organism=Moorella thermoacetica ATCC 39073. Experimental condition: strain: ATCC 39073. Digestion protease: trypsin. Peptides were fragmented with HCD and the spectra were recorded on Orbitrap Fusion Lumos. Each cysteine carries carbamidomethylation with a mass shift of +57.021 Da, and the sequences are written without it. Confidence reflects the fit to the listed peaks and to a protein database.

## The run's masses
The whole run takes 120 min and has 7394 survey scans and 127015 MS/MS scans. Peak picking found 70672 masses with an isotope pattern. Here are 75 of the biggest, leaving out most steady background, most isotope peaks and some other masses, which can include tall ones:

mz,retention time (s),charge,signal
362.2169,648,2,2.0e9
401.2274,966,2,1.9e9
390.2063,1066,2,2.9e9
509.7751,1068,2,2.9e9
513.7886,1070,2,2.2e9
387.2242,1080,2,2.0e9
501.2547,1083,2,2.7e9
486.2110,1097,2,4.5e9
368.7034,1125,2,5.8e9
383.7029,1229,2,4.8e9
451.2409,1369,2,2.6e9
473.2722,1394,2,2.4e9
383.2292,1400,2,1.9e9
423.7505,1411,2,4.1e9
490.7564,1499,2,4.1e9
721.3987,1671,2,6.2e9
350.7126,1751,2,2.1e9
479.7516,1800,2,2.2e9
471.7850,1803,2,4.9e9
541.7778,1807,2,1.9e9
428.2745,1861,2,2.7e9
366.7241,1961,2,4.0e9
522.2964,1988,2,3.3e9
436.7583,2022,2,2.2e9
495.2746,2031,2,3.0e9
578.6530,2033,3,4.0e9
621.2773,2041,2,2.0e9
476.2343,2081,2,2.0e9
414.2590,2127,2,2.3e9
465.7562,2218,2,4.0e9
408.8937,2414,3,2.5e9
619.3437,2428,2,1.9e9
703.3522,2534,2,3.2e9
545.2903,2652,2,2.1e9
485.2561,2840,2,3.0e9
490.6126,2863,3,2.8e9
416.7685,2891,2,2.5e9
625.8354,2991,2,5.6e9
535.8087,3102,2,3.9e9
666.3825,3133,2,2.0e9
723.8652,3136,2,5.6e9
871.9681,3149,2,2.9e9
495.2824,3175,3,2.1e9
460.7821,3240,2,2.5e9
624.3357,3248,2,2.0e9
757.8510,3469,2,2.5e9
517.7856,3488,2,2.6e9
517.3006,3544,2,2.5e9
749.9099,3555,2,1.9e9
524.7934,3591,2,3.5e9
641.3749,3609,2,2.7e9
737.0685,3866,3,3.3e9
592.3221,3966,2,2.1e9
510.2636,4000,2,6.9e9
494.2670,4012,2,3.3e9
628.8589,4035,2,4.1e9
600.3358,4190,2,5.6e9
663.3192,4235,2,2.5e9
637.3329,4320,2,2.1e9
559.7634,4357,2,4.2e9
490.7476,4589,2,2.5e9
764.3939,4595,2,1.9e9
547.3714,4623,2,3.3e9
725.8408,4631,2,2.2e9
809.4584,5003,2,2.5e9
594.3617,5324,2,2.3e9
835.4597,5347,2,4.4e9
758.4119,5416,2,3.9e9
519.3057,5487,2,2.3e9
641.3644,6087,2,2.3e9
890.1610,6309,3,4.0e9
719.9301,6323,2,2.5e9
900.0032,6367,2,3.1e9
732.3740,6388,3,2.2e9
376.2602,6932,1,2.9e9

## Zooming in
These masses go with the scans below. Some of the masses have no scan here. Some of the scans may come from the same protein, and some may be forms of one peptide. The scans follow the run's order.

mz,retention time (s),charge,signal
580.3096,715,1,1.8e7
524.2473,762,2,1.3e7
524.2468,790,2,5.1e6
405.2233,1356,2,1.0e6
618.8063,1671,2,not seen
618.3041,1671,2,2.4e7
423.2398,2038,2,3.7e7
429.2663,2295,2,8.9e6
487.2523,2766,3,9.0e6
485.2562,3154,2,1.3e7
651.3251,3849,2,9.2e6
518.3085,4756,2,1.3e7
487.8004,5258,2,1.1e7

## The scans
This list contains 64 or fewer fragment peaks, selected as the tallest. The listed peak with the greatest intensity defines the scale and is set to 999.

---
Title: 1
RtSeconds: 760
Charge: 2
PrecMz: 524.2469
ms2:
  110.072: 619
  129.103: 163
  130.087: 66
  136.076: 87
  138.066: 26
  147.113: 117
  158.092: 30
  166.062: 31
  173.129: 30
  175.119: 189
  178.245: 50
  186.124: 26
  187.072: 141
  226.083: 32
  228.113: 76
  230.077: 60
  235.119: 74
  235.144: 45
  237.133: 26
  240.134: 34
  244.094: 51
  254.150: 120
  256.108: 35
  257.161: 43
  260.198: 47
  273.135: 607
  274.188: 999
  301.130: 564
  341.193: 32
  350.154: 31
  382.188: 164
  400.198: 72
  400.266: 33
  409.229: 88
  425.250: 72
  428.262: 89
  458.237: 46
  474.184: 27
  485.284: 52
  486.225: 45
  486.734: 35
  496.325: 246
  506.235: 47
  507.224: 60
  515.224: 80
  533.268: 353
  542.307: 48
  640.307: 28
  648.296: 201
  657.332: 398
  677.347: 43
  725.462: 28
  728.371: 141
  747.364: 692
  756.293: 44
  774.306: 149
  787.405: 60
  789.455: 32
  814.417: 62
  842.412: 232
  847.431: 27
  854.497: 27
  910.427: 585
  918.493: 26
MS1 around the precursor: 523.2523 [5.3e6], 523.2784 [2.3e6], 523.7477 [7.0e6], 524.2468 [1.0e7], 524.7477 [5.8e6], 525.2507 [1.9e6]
Sequence: HYVDGSDVR
Conf.: 99%
Source protein: CRISPR-associated protein, Cas6 family (Moth_1733, Q2RHQ5)
Peak annotations: 110.072: immonium H, 136.076: immonium Y, 158.092: y1-NH3+, 175.119: y1+, 257.161: y2-NH3+, 273.135: a2+, 274.188: y2+, 301.130: b2+, 382.188: b3-H2O+, 400.198: b3+, 458.237: y4-H2O+, 515.224: b4+, 533.268: y5+, 648.296: y6+, 747.364: y7+, 756.293: b7-H2O+, 774.306: b7+, 910.427: y8+

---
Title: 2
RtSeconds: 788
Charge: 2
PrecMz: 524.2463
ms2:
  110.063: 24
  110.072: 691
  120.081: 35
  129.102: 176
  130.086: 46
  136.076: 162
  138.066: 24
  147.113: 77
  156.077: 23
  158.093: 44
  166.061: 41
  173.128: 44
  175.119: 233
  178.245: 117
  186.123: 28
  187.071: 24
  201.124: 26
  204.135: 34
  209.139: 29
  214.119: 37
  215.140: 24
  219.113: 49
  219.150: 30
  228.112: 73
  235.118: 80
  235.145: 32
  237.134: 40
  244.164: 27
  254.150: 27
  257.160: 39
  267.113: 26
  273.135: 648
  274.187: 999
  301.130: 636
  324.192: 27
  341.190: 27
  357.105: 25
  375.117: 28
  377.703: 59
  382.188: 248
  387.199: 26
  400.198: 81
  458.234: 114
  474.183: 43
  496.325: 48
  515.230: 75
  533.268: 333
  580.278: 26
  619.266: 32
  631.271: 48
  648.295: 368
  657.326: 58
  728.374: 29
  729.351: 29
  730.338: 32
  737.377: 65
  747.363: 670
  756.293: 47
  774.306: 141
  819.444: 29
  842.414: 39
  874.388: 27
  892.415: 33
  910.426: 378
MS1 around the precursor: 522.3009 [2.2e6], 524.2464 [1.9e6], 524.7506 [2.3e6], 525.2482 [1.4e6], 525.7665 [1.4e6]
Same precursor as scan 1 and at about the same time. The peaks in common include scan 1's b4+, b7+, y1+, y2+, y5+, y6+, y7+ and y8+.
Sequence: HYVDGSDVR
Conf.: 99%
Source protein: CRISPR-associated protein, Cas6 family (Moth_1733, Q2RHQ5)
Peak annotations: 110.072: immonium H, 136.076: immonium Y, 158.093: y1-NH3+, 175.119: y1+, 257.160: y2-NH3+, 273.135: a2+, 274.187: y2+, 301.130: b2+, 375.117: int(DGSD), 382.188: b3-H2O+, 400.198: b3+, 458.234: y4-H2O+, 515.230: b4+, 533.268: y5+, 631.271: y6-NH3+, 648.295: y6+, 729.351: y7-H2O+, 730.338: y7-NH3+, 747.363: y7+, 756.293: b7-H2O+, 774.306: b7+, 892.415: y8-H2O+, 910.426: y8+

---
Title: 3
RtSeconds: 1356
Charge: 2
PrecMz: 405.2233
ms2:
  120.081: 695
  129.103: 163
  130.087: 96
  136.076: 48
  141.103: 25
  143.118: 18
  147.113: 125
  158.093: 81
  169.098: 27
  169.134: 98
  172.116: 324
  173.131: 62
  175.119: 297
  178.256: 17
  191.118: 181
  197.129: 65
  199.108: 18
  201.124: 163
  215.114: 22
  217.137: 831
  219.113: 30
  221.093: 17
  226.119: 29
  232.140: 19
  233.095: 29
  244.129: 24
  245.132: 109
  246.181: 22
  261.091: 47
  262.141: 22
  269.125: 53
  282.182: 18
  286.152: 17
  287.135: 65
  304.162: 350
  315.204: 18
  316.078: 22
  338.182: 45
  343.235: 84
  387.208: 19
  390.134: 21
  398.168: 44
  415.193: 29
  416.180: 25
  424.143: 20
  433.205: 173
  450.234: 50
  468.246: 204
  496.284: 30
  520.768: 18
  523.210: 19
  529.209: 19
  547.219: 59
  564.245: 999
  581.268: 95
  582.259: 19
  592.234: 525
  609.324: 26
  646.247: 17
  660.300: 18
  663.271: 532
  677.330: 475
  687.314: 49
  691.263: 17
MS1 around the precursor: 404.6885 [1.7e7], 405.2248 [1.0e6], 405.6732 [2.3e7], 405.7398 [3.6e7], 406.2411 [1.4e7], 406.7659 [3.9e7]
Sequence: not identified

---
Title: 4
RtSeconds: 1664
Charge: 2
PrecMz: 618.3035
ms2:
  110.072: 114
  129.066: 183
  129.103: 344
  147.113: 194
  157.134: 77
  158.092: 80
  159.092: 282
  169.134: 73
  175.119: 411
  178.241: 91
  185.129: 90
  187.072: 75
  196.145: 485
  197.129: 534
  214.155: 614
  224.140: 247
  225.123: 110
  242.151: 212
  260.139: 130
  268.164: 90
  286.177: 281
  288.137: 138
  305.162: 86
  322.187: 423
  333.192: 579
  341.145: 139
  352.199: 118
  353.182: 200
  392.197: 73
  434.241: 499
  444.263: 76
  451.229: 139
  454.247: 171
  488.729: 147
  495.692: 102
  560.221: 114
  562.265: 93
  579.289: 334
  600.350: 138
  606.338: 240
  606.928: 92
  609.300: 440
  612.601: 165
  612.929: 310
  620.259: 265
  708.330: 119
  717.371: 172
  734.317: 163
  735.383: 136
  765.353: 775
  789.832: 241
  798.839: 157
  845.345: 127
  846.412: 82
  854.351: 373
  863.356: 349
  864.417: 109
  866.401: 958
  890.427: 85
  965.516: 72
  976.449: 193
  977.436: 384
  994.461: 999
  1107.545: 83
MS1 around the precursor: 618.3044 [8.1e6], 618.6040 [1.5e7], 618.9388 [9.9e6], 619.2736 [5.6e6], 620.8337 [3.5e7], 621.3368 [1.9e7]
Sequence: QIQTGEQEFR
Conf.: 99%
Source protein: CRISPR-associated protein, Cas6 family (Moth_1733, Q2RHQ5)
Peak annotations: 158.092: y1-NH3+, 175.119: y1+, 187.072: int(GE), 214.155: a2+, 224.140: b2-H2O+, 225.123: b2-NH3+, 242.151: b2+, 305.162: y2-NH3+, 322.187: y2+, 352.199: b3-H2O+, 353.182: b3-NH3+, 451.229: y3+, 488.729: y8-H2O++, 562.265: y4-NH3+, 579.289: y4+, 609.300: parent-H2O++, 708.330: y5+, 765.353: y6+, 866.401: y7+, 976.449: y8-H2O+, 977.436: y8-NH3+, 994.461: y8+, 1107.545: y9+

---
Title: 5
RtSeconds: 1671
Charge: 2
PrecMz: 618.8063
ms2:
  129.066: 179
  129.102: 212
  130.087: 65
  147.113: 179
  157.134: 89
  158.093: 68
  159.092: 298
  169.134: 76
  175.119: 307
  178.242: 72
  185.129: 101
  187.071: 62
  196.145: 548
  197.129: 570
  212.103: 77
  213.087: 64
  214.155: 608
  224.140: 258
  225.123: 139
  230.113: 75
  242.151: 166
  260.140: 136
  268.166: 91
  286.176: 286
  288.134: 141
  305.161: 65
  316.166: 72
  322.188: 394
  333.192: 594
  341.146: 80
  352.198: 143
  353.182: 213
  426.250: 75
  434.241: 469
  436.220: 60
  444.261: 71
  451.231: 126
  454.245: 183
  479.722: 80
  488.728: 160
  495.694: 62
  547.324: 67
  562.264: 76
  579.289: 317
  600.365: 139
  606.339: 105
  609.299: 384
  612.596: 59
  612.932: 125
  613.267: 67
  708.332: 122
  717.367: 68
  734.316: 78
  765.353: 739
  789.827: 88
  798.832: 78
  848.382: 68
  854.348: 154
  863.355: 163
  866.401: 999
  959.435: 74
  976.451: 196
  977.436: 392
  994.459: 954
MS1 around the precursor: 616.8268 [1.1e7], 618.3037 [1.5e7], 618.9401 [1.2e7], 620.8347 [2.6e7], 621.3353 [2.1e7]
Sequence: QIQTGEQEFR with an M+1 precursor
Conf.: 99%
Source protein: CRISPR-associated protein, Cas6 family (Moth_1733, Q2RHQ5)
Peak annotations: 158.093: y1-NH3+, 175.119: y1+, 187.071: int(GE), 212.103: int(QT-H2O), 214.155: a2+, 224.140: b2-H2O+, 225.123: b2-NH3+, 230.113: int(QT), 242.151: b2+, 305.161: y2-NH3+, 322.188: y2+, 352.198: b3-H2O+, 353.182: b3-NH3+, 451.231: y3+, 488.728: y8-H2O++, 562.264: y4-NH3+, 579.289: y4+, 609.299: parent-H2O++, 708.332: y5+, 765.353: y6+, 866.401: y7+, 976.451: y8-H2O+, 977.436: y8-NH3+, 994.459: y8+

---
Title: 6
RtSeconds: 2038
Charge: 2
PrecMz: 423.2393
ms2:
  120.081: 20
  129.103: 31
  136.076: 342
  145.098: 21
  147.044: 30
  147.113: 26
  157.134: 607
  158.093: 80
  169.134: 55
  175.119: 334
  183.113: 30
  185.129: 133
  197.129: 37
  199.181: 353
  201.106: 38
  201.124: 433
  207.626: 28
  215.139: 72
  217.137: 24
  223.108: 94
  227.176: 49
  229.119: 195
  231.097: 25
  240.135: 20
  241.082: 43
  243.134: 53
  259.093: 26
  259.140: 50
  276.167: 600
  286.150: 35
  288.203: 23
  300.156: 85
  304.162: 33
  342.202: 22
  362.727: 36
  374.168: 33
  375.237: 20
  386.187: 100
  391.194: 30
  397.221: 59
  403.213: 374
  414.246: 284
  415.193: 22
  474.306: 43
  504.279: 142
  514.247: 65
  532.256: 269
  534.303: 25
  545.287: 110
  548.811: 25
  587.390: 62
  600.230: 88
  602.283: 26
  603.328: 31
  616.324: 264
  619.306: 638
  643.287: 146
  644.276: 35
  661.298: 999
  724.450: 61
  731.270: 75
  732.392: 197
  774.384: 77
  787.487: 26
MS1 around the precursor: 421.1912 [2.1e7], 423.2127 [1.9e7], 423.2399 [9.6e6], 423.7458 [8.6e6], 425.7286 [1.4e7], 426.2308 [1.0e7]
Sequence: IIDIDTR
Conf.: 99%
Source protein: CRISPR-associated protein, Cas6 family (Moth_1733, Q2RHQ5)
Peak annotations: 158.093: y1-NH3+, 175.119: y1+, 199.181: a2+, 227.176: b2+, 259.140: y2-NH3+, 276.167: y2+, 342.202: b3+, 374.168: y3-NH3+, 391.194: y3+, 504.279: y4+, 602.283: y5-NH3+, 619.306: y5+, 732.392: y6+
Probable second peptide in the scan: DLAMPAAR/2 at m/z 422.72, with 229.119: b2+, 300.156: b3+, 414.246: y4+, 545.287: y5+, 616.324: y6+

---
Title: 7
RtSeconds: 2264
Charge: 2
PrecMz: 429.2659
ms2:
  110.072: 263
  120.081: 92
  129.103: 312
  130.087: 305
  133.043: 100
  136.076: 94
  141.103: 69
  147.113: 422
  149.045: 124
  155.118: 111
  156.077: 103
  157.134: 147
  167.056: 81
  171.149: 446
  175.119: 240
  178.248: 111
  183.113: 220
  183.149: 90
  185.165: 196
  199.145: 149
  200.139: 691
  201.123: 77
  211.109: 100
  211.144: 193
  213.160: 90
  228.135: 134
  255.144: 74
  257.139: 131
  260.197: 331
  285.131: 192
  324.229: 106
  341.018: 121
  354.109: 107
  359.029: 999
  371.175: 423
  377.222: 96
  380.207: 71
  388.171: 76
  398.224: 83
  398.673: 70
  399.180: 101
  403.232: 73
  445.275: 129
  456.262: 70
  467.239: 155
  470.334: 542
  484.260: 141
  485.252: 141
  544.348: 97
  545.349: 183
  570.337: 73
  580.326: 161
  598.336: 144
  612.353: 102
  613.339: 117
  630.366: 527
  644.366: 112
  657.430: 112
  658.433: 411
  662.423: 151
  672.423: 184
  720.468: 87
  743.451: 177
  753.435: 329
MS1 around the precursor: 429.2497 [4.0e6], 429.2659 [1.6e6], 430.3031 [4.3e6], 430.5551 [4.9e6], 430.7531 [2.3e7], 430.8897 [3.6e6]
Sequence: HFISLIK
Conf.: 99%
Source protein: CRISPR-associated protein, Cas6 family (Moth_1733, Q2RHQ5)
Peak annotations: 110.072: immonium H, 120.081: immonium F, 129.103: y1-H2O+, 130.087: y1-NH3+, 147.113: y1+, 257.139: a2+, 260.197: y2+, 285.131: b2+, 380.207: b3-H2O+, 398.224: b3+, 467.239: b4-H2O+, 485.252: b4+, 570.337: a5+, 580.326: b5-H2O+, 598.336: b5+, 720.468: y6+

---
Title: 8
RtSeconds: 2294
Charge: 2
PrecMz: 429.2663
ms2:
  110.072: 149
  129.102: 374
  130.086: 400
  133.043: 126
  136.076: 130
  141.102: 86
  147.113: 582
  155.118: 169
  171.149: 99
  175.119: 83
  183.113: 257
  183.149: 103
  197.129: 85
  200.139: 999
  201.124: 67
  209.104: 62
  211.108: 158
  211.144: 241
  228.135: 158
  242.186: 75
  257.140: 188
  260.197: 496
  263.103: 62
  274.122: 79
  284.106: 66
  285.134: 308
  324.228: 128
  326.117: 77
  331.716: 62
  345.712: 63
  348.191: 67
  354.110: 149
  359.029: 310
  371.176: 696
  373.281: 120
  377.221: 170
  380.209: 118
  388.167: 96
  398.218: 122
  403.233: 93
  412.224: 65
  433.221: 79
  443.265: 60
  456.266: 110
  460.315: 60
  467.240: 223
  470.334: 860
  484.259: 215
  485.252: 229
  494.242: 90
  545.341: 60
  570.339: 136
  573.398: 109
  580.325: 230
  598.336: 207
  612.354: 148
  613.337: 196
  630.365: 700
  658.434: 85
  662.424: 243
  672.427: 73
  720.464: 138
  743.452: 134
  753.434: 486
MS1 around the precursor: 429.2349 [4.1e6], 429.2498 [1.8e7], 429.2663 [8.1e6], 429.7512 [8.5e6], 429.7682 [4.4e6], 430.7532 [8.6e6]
Same precursor as scan 7 and at about the same time. Shared peaks include that scan's b2+, b3+, b4+, b5+, y1+, y2+ and y6+.
Sequence: HFISLIK
Conf.: 99%
Source protein: CRISPR-associated protein, Cas6 family (Moth_1733, Q2RHQ5)
Peak annotations: 110.072: immonium H, 129.102: y1-H2O+, 130.086: y1-NH3+, 147.113: y1+, 242.186: y2-H2O+, 257.140: a2+, 260.197: y2+, 285.134: b2+, 348.191: int(FIS), 373.281: y3+, 380.209: b3-H2O+, 398.218: b3+, 460.315: y4+, 467.240: b4-H2O+, 485.252: b4+, 570.339: a5+, 573.398: y5+, 580.325: b5-H2O+, 598.336: b5+, 720.464: y6+
Probable second peptide in the scan: NLCPLIK/2 at m/z 429.25, with 228.135: b2+, 388.167: b3+, 470.334: y4+, 630.365: y5+, 743.452: y6+

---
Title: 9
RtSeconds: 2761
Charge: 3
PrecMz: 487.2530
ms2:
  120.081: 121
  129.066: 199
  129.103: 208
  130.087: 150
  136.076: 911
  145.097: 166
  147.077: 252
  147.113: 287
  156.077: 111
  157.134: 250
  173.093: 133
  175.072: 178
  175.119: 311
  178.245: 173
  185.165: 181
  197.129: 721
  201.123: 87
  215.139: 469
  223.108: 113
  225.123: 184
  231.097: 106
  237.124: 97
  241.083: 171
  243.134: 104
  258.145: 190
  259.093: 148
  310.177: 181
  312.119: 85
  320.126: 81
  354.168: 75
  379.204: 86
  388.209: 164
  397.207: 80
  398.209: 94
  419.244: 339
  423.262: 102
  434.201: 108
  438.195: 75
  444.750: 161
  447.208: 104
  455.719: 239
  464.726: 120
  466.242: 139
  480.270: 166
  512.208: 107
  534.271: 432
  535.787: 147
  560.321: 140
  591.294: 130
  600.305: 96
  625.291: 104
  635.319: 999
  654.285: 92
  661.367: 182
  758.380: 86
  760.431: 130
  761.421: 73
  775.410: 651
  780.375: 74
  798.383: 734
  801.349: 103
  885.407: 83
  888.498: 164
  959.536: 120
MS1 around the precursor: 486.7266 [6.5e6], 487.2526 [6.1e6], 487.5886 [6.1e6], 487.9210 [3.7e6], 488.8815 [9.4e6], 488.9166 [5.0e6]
Sequence: ELEEAINTHLYK
Conf.: 99%
Source protein: CRISPR-associated protein, Cas6 family (Moth_1733, Q2RHQ5)
Peak annotations: 129.103: y1-H2O+, 130.087: y1-NH3+, 136.076: immonium Y, 147.077: y2-NH3++, 147.113: y1+, 215.139: a2+, 225.123: b2-H2O+, 243.134: b2+, 310.177: y2+, 354.168: b3-H2O+, 379.204: y6-H2O++, 388.209: y6++, 423.262: y3+, 444.750: y7++, 466.242: int(INTH), 480.270: y8++, 535.787: y9-H2O++, 560.321: y4+, 600.305: y10-H2O++, 661.367: y5+, 758.380: y6-NH3+, 775.410: y6+, 888.498: y7+, 959.536: y8+

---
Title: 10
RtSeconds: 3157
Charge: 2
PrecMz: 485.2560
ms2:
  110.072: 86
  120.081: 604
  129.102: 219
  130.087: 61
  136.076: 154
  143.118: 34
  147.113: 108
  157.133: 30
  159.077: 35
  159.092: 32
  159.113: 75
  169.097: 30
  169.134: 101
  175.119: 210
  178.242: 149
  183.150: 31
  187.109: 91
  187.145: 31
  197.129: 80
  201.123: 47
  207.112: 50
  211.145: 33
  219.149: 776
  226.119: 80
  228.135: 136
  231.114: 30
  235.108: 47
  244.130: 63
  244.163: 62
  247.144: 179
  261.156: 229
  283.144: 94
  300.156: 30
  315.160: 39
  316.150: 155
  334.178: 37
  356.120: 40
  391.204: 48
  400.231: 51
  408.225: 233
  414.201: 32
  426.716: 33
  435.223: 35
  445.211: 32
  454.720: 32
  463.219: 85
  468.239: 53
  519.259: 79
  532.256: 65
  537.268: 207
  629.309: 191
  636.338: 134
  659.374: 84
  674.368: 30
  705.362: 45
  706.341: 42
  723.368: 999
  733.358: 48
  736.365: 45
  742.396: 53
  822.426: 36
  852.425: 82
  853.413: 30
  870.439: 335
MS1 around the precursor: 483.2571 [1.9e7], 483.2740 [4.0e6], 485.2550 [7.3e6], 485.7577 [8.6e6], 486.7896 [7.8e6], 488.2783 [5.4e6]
Sequence: VFSVEFNK
Conf.: 99%
Source protein: CRISPR-associated protein, Cas6 family (Moth_1733, Q2RHQ5)
Peak annotations: 120.081: immonium F, 129.102: y1-H2O+, 130.087: y1-NH3+, 147.113: y1+, 159.113: int(SV-CO), 169.097: int(SV-H2O), 187.109: int(SV), 207.112: int(FS-CO), 219.149: a2+, 235.108: int(FS), 244.130: y2-NH3+, 247.144: b2+, 261.156: y2+, 316.150: int(SVE), 334.178: b3+, 408.225: y3+, 426.716: y7-H2O++, 463.219: int(FSVE), 519.259: y4-H2O+, 537.268: y4+, 636.338: y5+, 705.362: y6-H2O+, 706.341: y6-NH3+, 723.368: y6+, 852.425: y7-H2O+, 853.413: y7-NH3+, 870.439: y7+

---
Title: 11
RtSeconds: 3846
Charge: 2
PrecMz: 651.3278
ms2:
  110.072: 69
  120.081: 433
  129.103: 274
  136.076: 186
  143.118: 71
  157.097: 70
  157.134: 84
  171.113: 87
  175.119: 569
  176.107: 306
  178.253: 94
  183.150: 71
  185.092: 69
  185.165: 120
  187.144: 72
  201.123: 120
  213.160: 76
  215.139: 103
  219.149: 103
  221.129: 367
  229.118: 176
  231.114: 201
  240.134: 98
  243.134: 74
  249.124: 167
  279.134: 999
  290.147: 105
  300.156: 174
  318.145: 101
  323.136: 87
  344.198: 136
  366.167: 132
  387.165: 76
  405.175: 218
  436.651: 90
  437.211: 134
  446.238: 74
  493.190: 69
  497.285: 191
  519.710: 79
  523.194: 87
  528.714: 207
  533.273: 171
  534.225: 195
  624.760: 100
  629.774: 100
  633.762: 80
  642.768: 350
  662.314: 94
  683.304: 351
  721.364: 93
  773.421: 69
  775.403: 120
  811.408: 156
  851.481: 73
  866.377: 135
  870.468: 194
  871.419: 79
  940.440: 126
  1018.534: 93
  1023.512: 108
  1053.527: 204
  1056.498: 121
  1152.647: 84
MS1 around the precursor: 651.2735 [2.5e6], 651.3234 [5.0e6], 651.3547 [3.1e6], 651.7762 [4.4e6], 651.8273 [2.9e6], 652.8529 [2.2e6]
Sequence: FTLEKPGYSPY
Conf.: 99%
Source protein: CRISPR-associated protein, Cas6 family (Moth_1733, Q2RHQ5)
Peak annotations: 120.081: immonium F, 136.076: immonium Y, 221.129: a2+, 231.114: b2-H2O+, 249.124: b2+, 279.134: y2+, 318.145: int(PGY), 344.198: b3-H2O+, 366.167: y3+, 405.175: int(PGYS), 446.238: int(KPGY), 683.304: y6+, 773.421: b7+, 940.440: y8+, 1023.512: b9+, 1053.527: y9+

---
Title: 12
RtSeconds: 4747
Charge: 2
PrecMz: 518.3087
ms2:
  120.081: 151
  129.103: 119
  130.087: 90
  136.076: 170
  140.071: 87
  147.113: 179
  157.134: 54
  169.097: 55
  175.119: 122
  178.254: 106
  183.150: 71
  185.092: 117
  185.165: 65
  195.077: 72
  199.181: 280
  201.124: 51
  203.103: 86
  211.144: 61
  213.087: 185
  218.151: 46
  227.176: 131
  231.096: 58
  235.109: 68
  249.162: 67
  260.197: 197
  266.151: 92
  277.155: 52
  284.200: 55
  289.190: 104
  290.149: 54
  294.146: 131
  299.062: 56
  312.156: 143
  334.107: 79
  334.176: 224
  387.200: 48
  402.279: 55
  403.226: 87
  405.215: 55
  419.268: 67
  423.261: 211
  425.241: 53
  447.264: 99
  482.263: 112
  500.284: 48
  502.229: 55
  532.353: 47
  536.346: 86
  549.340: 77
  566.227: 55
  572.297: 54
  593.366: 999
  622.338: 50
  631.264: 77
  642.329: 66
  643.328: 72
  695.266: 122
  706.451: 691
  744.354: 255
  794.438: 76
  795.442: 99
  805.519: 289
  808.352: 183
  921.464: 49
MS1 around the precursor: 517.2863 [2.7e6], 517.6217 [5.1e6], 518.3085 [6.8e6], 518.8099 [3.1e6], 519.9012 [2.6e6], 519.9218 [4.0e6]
Sequence: ETVLGLYLK
Conf.: 99%
Source protein: CRISPR-associated protein, Cas6 family (Moth_1733, Q2RHQ5)
Peak annotations: 129.103: y1-H2O+, 130.087: y1-NH3+, 136.076: immonium Y, 147.113: y1+, 201.124: int(TV), 203.103: a2+, 213.087: b2-H2O+, 231.096: b2+, 249.162: int(LY-CO), 260.197: y2+, 277.155: int(LY), 284.200: int(LGL), 312.156: b3-H2O+, 334.176: int(GLY), 423.261: y3+, 425.241: b4-H2O+, 447.264: int(LGLY), 482.263: b5-H2O+, 536.346: y4+, 593.366: y5+, 706.451: y6+, 805.519: y7+

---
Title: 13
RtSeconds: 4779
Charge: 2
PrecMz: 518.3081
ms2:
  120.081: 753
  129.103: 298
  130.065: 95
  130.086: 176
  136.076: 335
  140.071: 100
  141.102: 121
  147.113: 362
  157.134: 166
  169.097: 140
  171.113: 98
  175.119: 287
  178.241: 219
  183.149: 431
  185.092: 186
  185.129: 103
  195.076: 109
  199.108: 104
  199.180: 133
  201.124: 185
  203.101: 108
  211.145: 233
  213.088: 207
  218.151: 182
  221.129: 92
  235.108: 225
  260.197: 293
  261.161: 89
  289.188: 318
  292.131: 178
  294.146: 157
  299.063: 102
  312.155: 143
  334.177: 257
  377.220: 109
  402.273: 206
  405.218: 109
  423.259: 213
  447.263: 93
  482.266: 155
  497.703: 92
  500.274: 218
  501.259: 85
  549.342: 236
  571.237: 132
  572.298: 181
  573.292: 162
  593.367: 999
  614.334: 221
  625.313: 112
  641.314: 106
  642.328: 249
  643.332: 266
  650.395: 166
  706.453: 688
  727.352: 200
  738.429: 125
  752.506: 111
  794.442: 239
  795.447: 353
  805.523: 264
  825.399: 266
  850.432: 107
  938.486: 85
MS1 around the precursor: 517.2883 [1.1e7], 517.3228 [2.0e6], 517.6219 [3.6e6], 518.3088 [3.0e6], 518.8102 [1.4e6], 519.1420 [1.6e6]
Same precursor as scan 12. The peaks in common include that scan's y1+, y2+, y3+, y5+, y6+ and y7+.
Sequence: ETVLGLYLK
Conf.: 99%
Source protein: CRISPR-associated protein, Cas6 family (Moth_1733, Q2RHQ5)
Peak annotations: 129.103: y1-H2O+, 130.086: y1-NH3+, 136.076: immonium Y, 147.113: y1+, 203.101: a2+, 213.088: b2-H2O+, 260.197: y2+, 312.155: b3-H2O+, 334.177: int(GLY), 423.259: y3+, 447.263: int(LGLY), 482.266: b5-H2O+, 500.274: b5+, 593.367: y5+, 706.453: y6+, 805.523: y7+

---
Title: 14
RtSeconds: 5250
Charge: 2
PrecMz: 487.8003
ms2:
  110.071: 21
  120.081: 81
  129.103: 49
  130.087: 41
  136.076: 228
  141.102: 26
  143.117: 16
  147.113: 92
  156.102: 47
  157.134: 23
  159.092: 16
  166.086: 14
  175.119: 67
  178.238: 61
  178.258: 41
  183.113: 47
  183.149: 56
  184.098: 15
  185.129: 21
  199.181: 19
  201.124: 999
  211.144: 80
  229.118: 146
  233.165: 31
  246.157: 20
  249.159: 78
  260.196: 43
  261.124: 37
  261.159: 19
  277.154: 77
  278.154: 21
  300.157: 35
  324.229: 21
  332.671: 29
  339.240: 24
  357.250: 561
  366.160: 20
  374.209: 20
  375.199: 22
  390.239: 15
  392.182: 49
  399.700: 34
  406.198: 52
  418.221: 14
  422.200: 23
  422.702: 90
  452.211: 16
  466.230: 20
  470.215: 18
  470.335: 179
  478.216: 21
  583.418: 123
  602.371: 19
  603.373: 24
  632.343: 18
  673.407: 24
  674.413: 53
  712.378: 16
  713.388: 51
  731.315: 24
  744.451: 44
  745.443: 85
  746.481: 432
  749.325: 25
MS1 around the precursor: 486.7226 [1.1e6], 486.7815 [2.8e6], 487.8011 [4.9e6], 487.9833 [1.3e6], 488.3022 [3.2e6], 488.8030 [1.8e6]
Sequence: DIYLLPLK
Conf.: 99%
Source protein: CRISPR-associated protein, Cas6 family (Moth_1733, Q2RHQ5)
Peak annotations: 129.103: y1-H2O+, 130.087: y1-NH3+, 136.076: immonium Y, 147.113: y1+, 183.149: int(LP-CO), 201.124: a2+, 211.144: int(LP), 229.118: b2+, 249.159: int(IY-CO), 260.196: y2+, 277.154: int(IY), 324.229: int(LLP), 339.240: y3-H2O+, 357.250: y3+, 390.239: int(IYL), 392.182: b3+, 470.335: y4+, 583.418: y5+, 746.481: y6+

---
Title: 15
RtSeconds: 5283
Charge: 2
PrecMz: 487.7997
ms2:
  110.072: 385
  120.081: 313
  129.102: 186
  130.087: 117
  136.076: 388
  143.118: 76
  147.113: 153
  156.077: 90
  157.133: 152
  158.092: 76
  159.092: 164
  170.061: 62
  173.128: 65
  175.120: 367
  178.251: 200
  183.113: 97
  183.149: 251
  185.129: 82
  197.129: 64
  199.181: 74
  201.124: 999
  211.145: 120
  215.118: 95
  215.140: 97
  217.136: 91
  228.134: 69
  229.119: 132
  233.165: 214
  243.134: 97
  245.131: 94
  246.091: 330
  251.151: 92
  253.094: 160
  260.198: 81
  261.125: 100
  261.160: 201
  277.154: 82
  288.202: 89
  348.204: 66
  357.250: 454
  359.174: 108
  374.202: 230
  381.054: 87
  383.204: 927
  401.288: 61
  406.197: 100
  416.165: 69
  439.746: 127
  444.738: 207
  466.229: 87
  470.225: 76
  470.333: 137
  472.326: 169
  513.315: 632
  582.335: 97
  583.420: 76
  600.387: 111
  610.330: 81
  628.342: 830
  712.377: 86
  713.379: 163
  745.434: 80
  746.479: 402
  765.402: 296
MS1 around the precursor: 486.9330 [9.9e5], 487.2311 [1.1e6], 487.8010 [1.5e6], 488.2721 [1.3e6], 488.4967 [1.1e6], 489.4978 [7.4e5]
Same precursor as scan 14. The peaks in common include that scan's b2+, y1+, y2+, y3+, y4+, y5+ and y6+.
Sequence: DIYLLPLK
Conf.: 99%
Source protein: CRISPR-associated protein, Cas6 family (Moth_1733, Q2RHQ5)
Peak annotations: 129.102: y1-H2O+, 130.087: y1-NH3+, 136.076: immonium Y, 147.113: y1+, 201.124: a2+, 229.119: b2+, 260.198: y2+, 357.250: y3+, 470.333: y4+, 583.420: y5+, 746.479: y6+

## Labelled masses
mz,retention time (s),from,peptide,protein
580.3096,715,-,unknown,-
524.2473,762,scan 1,HYVDGSDVR,"CRISPR-associated protein, Cas6 family (Q2RHQ5)"
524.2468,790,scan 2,HYVDGSDVR,"CRISPR-associated protein, Cas6 family (Q2RHQ5)"
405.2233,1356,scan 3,unknown,-
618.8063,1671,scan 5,QIQTGEQEFR with an M+1 precursor,"CRISPR-associated protein, Cas6 family (Q2RHQ5)"
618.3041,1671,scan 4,QIQTGEQEFR,"CRISPR-associated protein, Cas6 family (Q2RHQ5)"
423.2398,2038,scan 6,IIDIDTR,"CRISPR-associated protein, Cas6 family (Q2RHQ5)"
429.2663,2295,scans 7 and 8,HFISLIK,"CRISPR-associated protein, Cas6 family (Q2RHQ5)"
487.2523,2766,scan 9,ELEEAINTHLYK,"CRISPR-associated protein, Cas6 family (Q2RHQ5)"
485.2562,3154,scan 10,VFSVEFNK,"CRISPR-associated protein, Cas6 family (Q2RHQ5)"
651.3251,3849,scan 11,FTLEKPGYSPY,"CRISPR-associated protein, Cas6 family (Q2RHQ5)"
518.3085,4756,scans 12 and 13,ETVLGLYLK,"CRISPR-associated protein, Cas6 family (Q2RHQ5)"
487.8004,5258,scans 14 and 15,DIYLLPLK,"CRISPR-associated protein, Cas6 family (Q2RHQ5)"

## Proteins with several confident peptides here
- Scans 1, 2, 4, 5, 6, 7, 8, 9, 10, 11, 12, 13, 14 and 15: 9 peptides of CRISPR-associated protein, Cas6 family (Moth_1733, Q2RHQ5). These scans cover residues 10-16, 28-53, 89-115 and 127-147 of its 226 residues.